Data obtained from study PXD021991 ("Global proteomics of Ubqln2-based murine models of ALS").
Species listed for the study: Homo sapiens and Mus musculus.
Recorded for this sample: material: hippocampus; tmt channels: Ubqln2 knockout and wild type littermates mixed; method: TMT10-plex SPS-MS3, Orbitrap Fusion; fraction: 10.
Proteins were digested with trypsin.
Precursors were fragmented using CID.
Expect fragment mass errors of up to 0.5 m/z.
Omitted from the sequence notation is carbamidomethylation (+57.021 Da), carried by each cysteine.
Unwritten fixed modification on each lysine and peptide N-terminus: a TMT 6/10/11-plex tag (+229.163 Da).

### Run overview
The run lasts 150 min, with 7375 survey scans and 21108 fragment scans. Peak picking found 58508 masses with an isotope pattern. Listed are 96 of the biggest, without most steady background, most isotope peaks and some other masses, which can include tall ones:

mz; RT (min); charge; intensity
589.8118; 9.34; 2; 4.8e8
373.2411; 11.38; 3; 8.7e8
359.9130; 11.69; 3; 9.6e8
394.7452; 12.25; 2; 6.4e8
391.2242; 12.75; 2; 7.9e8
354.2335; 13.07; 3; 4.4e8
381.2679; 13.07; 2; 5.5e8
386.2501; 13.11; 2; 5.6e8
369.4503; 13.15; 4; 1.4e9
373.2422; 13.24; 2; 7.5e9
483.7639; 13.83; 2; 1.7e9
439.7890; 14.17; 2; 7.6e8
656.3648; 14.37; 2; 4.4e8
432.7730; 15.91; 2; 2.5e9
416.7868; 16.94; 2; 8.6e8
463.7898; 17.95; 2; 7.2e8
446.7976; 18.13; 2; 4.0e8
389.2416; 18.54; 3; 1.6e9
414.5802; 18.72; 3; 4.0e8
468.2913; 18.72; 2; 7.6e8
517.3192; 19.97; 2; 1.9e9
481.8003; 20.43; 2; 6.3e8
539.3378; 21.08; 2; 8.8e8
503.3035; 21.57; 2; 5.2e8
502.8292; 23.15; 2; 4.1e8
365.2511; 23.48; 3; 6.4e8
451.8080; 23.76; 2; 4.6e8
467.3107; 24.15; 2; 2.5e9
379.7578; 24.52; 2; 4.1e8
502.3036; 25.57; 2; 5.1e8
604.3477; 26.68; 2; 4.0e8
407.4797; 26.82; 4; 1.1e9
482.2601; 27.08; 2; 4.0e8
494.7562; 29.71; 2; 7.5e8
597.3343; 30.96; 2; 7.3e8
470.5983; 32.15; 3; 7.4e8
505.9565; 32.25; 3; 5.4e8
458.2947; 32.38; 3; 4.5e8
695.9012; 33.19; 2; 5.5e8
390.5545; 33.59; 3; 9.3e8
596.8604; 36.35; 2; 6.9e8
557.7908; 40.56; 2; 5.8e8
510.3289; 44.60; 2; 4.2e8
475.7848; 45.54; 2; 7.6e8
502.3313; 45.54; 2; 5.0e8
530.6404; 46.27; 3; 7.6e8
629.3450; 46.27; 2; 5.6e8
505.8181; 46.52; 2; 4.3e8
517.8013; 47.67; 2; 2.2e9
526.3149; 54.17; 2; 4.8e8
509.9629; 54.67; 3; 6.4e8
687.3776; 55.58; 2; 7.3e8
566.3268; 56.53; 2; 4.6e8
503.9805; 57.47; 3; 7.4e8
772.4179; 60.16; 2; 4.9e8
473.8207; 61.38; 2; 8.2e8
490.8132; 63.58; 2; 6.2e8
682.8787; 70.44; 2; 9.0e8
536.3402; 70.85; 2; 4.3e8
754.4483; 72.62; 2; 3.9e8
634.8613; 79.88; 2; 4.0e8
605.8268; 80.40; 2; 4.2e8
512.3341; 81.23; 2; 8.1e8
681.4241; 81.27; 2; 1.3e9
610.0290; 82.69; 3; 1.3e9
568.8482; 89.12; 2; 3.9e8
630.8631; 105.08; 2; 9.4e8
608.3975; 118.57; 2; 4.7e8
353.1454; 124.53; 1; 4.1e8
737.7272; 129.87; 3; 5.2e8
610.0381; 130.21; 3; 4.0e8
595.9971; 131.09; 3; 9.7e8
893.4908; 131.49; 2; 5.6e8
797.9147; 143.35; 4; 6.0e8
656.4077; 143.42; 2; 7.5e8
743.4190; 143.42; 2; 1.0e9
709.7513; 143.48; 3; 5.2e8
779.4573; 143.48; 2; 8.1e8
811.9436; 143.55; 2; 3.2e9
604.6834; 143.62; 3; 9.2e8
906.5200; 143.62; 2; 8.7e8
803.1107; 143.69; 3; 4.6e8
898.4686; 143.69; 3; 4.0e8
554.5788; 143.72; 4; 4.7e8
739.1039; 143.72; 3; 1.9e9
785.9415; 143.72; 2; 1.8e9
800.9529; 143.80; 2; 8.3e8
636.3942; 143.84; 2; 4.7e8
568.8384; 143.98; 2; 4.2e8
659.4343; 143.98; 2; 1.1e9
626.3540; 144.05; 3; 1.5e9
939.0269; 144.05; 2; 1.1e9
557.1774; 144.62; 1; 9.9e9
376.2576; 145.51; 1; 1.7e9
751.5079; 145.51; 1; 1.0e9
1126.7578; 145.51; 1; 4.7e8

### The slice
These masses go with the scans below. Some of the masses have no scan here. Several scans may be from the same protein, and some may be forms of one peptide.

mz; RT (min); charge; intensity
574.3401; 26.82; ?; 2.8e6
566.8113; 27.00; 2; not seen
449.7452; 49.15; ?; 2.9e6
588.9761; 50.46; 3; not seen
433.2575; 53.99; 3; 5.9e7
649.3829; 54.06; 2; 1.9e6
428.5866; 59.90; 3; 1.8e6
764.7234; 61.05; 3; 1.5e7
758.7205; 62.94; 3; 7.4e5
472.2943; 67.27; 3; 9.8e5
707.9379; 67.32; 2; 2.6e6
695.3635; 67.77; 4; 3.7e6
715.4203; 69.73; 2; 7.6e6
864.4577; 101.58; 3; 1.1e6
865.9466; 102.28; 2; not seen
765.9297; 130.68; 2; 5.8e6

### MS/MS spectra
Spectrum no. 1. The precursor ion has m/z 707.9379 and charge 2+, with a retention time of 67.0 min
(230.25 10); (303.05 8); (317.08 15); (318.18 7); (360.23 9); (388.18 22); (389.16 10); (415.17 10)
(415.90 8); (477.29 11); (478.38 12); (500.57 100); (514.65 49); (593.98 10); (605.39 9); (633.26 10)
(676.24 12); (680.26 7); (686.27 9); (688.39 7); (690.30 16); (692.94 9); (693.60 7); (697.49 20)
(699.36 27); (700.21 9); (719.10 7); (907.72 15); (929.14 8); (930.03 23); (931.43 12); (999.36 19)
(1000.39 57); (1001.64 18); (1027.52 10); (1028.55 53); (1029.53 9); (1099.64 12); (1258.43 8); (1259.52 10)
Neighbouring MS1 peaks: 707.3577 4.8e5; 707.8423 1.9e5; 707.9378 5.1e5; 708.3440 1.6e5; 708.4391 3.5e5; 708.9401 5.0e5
Peak annotations: 477.29 y2+; 1027.52 y8+; 514.65 y8++; 317.08 b1+; 388.18 b2+; 360.23 a2+
Possible sequences:
#1 SAPPGSLVTK (probable, 90%)

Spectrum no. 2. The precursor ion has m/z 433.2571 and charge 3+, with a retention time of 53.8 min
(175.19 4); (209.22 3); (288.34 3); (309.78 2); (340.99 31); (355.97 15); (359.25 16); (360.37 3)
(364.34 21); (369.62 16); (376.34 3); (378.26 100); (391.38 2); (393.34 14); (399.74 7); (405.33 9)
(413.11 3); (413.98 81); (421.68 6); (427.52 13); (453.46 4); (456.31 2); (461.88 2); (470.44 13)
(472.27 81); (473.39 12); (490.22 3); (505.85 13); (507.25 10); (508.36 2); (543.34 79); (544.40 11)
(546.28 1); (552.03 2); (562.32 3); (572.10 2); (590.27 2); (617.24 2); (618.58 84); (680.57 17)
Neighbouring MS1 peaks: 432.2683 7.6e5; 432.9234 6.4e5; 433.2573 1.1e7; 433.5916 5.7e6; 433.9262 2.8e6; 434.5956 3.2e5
Peak annotations: 175.19 y1+; 288.34 y2+; 359.25 y3+; 472.27 y4+; 543.34 y5+; 680.57 y6+; 340.99 y6++; 453.46 y8++; 393.34 b1+; 490.22 b2+; 618.58 b3+; 378.26 b4++; 413.98 b5++; 470.44 b6++; 505.85 b7++; 562.32 b8++; 590.27 a3+; 427.52 precursor-H2O+++; 360.37 y3+ M+1; 473.39 y4+ M+1; 544.40 y5+ M+1
Possible sequences:
#1 YPQHALALR (confident, 99%)

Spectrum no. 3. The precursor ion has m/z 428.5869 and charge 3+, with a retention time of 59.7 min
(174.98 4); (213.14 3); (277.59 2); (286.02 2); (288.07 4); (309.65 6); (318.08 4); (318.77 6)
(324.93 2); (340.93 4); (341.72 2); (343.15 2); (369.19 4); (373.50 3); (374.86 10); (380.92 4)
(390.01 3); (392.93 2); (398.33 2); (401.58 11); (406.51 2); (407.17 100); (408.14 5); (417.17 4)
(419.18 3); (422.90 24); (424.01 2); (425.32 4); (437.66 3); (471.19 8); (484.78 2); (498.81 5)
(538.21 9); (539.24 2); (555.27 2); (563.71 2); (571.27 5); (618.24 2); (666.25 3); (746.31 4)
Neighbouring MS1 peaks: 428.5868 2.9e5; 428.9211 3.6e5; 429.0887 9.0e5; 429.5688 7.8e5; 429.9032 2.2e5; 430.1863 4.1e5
Peak annotations: 174.98 y1+; 288.07 y2+; 538.21 y4+; 666.25 y5+; 343.15 b1+; 618.24 b3+; 746.31 b4+; 498.81 b6++; 555.27 b7++; 407.17 y6++ or y3-H2O+; 422.90 precursor-H2O+++; 539.24 y4+ M+1
Possible sequences:
#1 LQM[Oxidation]QLHLR (confident, 99%)

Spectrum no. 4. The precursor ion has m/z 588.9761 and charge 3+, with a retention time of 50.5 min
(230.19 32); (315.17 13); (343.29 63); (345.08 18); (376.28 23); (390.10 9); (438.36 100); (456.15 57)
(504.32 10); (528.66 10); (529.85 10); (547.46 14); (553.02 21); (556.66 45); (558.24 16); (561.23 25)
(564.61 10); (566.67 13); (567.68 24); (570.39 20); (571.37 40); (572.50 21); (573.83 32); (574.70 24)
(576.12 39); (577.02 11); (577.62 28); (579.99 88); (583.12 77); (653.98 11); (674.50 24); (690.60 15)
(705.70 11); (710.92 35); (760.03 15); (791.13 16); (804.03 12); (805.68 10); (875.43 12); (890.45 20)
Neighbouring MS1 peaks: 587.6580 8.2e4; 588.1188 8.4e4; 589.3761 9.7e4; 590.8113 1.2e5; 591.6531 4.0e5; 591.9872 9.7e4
Peak annotations: 345.08 y3+; 561.23 y5+; 791.13 y7+; 890.45 y8+; 690.60 y12++; 875.43 b5+; 438.36 b5++; 710.92 b10++; 583.12 precursor-H2O+++
Possible sequences:
#1 RLCTDVTESEVAR (confident, 99%)

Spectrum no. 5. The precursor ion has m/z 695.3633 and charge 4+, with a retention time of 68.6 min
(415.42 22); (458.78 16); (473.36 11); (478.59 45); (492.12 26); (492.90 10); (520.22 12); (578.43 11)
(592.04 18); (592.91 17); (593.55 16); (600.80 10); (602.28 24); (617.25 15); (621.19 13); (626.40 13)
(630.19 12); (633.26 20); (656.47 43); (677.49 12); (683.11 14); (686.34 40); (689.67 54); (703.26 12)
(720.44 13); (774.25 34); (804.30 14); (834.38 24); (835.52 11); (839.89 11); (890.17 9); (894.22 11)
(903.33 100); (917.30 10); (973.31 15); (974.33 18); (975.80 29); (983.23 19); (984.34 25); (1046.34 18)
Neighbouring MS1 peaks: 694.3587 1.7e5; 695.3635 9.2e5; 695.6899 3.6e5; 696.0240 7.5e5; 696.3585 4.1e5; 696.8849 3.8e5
Peak annotations: 630.19 y6+; 983.23 y10+; 492.12 y10++; 903.33 y19++; 633.26 b5+; 973.31 b9+
Possible sequences:
#1 SSGATPVSGPPPPSASSTPAGQPTAVSR with an M+1 precursor (possible, 45%)
#2 something unlisted (possible, 55%)

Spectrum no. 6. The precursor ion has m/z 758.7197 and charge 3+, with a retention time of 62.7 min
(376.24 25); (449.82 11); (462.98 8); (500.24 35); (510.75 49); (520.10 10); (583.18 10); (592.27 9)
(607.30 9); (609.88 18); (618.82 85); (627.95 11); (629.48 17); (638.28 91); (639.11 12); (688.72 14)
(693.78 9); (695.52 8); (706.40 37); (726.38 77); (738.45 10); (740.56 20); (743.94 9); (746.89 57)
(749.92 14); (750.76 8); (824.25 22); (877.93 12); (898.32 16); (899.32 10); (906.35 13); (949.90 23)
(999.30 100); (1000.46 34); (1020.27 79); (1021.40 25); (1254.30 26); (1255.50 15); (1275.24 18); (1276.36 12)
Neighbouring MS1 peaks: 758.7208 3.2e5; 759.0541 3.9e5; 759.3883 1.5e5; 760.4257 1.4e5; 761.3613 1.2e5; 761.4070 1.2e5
Peak annotations: 376.24 y1+; 462.98 y2+; 520.10 y3+; 607.30 y4+; 824.25 y6+; 1020.27 y8+; 510.75 y8++; 638.28 y11++; 688.72 y12++; 898.32 b8+; 999.30 b9+; 500.24 b9++; 592.27 b11++; 1254.30 b12+; 627.95 b12++; 877.93 b17++; 949.90 b19++; 583.18 b11-H2O++; 618.82 b12-H2O++; 906.35 b18++ or y7-NH3+; 899.32 b8+ M+1; 1000.46 b9+ M+1; 1021.40 y8+ M+1; 1255.50 b12+ M+1
Possible sequences:
#1 VEGSN[Ammonia-loss]GAATPSAPVCGSGSK (unlikely, 35%)
#2 something unlisted (likely, 65%)

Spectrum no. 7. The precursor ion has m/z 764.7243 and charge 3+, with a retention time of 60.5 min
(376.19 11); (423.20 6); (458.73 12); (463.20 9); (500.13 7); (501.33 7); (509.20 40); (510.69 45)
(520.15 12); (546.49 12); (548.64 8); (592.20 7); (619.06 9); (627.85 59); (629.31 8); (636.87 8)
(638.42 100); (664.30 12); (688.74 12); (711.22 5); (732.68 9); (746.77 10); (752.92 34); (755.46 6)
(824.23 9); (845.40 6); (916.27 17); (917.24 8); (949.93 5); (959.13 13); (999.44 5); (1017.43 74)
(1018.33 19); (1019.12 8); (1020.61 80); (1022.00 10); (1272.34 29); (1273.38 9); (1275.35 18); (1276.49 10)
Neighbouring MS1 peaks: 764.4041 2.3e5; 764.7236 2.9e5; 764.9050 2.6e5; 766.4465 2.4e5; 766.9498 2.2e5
Peak annotations: 376.19 y1+; 463.20 y2+; 520.15 y3+; 664.30 y5+; 824.23 y6+; 1020.61 y8+; 510.69 y8++; 546.49 y9++; 1275.35 y11+; 638.42 y11++; 688.74 y12++; 845.40 b7+; 423.20 b7++; 916.27 b8+; 458.73 b8++; 1017.43 b9+; 509.20 b9++; 1272.34 b12+; 636.87 b12++; 959.13 b19++; 629.31 y11-H2O++; 999.44 b9-H2O+; 548.64 b10-H2O++; 592.20 b11-H2O++; 627.85 b12-H2O++; 949.93 b19-H2O++; 917.24 b8+ M+1; 1018.33 b9+ M+1; 1273.38 b12+ M+1; 1276.49 y11+ M+1
Possible sequences:
#1 VEGSN[Deamidated]GAATPSAPVCGSGSK (probable, 85%)
#2 something unlisted (unlikely, 15%)

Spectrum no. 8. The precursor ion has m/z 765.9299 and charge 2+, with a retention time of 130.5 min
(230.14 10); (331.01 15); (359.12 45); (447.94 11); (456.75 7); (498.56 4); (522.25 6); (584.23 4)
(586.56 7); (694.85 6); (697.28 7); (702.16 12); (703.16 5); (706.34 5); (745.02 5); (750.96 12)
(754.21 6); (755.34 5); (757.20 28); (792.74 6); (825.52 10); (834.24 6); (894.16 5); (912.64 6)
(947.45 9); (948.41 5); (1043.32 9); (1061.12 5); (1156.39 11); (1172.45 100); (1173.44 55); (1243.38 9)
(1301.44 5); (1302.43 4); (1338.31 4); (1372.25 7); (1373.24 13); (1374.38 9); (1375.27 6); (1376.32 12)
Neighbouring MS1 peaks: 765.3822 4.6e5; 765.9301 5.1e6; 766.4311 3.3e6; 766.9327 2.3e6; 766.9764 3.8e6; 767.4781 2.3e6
Peak annotations: 706.34 y6+; 834.24 y7+; 947.45 y8+; 1172.45 y10+; 586.56 y10++; 359.12 b1+; 584.23 b3+; 697.28 b4+; 825.52 b5+; 1043.32 b7+; 1156.39 b8+; 1243.38 b9+; 894.16 b6-H2O+; 331.01 a1+; 948.41 y8+ M+1; 1173.44 y10+ M+1
Possible sequences:
#1 EPQLQSMLSLR (confident, 99%)

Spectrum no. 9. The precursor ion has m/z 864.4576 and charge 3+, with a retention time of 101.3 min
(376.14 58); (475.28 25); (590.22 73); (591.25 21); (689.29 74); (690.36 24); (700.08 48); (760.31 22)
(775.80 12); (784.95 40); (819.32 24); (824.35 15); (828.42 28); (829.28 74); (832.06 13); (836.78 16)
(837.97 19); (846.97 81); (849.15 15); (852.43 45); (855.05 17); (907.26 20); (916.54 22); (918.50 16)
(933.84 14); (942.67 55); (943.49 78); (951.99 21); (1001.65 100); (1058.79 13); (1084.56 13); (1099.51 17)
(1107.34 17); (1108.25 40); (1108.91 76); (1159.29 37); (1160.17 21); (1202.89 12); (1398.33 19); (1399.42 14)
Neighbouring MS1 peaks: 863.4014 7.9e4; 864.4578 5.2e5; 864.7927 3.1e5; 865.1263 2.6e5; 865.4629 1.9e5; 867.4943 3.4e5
Peak annotations: 376.14 y1+; 475.28 y2+; 590.22 y3+; 689.29 y4+; 760.31 y5+; 918.50 y7+; 829.28 b6+; 943.49 b7+; 1159.29 b9+; 700.08 b12++; 916.54 b17++; 951.99 b18++; 1001.65 b19++; 1058.79 b20++; 1108.91 b21++; 784.95 b14-H2O++; 828.42 b15-H2O++; 907.26 b17-H2O++; 1099.51 b21-H2O++; 591.25 y3+ M+1; 690.36 y4+ M+1; 1160.17 b9+ M+1
Possible sequences:
#1 VNDASINTDPAASTSASAVDVK (probable, 90%)

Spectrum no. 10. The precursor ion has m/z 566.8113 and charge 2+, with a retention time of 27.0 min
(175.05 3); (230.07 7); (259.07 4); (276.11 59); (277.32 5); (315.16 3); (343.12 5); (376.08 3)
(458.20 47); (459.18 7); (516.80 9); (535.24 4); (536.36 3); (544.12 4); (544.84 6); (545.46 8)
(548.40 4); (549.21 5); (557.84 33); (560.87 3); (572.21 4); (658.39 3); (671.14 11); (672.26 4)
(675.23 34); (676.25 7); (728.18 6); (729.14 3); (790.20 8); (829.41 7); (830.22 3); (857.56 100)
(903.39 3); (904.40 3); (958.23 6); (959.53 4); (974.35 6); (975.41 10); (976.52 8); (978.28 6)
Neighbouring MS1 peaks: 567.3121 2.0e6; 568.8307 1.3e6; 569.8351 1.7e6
Peak annotations: 175.05 y1+; 276.11 y2+; 675.23 y6+; 790.20 y7+; 343.12 b1+; 458.20 b2+; 572.21 b3+; 671.14 b4+; 728.18 b5+; 857.56 b6+; 958.23 b7+; 259.07 y2-NH3+; 315.16 a1+; 829.41 a6+; 557.84 precursor-H2O++; 459.18 b2+ M+1; 672.26 b4+ M+1; 676.25 y6+ M+1; 729.14 b5+ M+1
Possible sequences:
#1 LDNVGETR (confident, 99%)

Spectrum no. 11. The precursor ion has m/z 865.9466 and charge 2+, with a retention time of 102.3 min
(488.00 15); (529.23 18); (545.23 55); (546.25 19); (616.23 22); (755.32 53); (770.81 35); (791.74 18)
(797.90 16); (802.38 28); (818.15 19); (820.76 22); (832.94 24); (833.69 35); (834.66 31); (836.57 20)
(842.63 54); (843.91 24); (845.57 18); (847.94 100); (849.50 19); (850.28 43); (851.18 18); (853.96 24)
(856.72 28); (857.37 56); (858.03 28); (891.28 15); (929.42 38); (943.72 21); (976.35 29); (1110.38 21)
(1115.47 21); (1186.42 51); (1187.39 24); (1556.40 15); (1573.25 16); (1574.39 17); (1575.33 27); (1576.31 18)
Peak annotations: 545.23 y4+; 755.32 y6+; 929.42 y8+; 1115.47 y9+; 616.23 b4+; 802.38 b5+; 976.35 b7+; 1186.42 b9+; 856.72 precursor-H2O++; 546.25 y4+ M+1; 1187.39 b9+ M+1
Possible sequences:
#1 SNGQWSSPLPICR (confident, 99%)

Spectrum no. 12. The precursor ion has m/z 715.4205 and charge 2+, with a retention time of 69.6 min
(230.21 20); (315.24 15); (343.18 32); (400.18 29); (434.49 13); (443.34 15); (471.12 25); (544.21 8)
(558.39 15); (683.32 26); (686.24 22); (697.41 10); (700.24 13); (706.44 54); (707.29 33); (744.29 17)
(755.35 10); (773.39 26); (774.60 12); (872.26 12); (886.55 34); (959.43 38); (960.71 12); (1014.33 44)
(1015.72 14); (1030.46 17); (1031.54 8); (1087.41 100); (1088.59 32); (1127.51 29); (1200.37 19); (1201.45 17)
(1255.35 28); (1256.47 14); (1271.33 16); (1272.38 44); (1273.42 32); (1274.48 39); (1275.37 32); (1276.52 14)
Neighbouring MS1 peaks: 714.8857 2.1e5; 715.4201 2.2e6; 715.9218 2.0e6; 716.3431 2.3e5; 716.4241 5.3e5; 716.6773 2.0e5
Peak annotations: 544.21 y4+; 744.29 y6+; 872.26 y7+; 959.43 y8+; 1030.46 y9+; 1087.41 y10+; 343.18 b1+; 400.18 b2+; 471.12 b3+; 558.39 b4+; 686.24 b5+; 773.39 b6+; 886.55 b7+; 1014.33 b8+; 1127.51 b9+; 755.35 b6-H2O+; 315.24 a1+; 706.44 precursor-H2O++; 1031.54 y9+ M+1; 1088.59 y10+ M+1
Possible sequences:
#1 LGASQSLQLQR (confident, 99%)

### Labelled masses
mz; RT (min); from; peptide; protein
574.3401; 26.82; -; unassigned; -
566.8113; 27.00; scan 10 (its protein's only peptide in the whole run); LDNVGETR; Kcnh1 (rests on one peptide)
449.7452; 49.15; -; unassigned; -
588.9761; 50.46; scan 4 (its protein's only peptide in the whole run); RLCTDVTESEVAR; Pmpcb (rests on one peptide)
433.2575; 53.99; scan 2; YPQHALALR; Srcin1
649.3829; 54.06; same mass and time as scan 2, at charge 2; YPQHALALR; Srcin1
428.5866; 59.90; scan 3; LQM[Oxidation]QLHLR; Srcin1
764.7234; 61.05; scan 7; VEGSN[Deamidated]GAATPSAPVCGSGSK; Srcin1
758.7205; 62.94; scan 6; VEGSN[Ammonia-loss]GAATPSAPVCGSGSK (only a guess); Srcin1, if the peptide is right
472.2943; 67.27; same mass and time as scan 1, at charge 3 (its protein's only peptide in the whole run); SAPPGSLVTK; Pcdhgc5 (rests on one peptide)
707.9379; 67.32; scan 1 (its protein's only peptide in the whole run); SAPPGSLVTK; Pcdhgc5 (rests on one peptide)
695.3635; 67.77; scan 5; SSGATPVSGPPPPSASSTPAGQPTAVSR with an M+1 precursor (only a guess); Srcin1, if the peptide is right
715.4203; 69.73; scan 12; LGASQSLQLQR; Tanc1
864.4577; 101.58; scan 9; VNDASINTDPAASTSASAVDVK; Tax1bp1
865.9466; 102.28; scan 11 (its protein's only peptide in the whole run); SNGQWSSPLPICR; Csmd1 (rests on one peptide)
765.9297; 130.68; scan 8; EPQLQSMLSLR; Tanc1

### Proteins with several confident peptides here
- Scans 2, 3 and 7: 3 peptides of SRC kinase signaling inhibitor 1 (Srcin1, Q9QWI6). These scans cover residues 125-133, 667-686 and 715-722 of its 1250 residues. Scans 5 and 6 may belong here too.
- Scans 8 and 12: 2 peptides of Protein TANC1 (Tanc1, Q0VGY8). These scans cover residues 542-552 and 1598-1608 of its 1856 residues.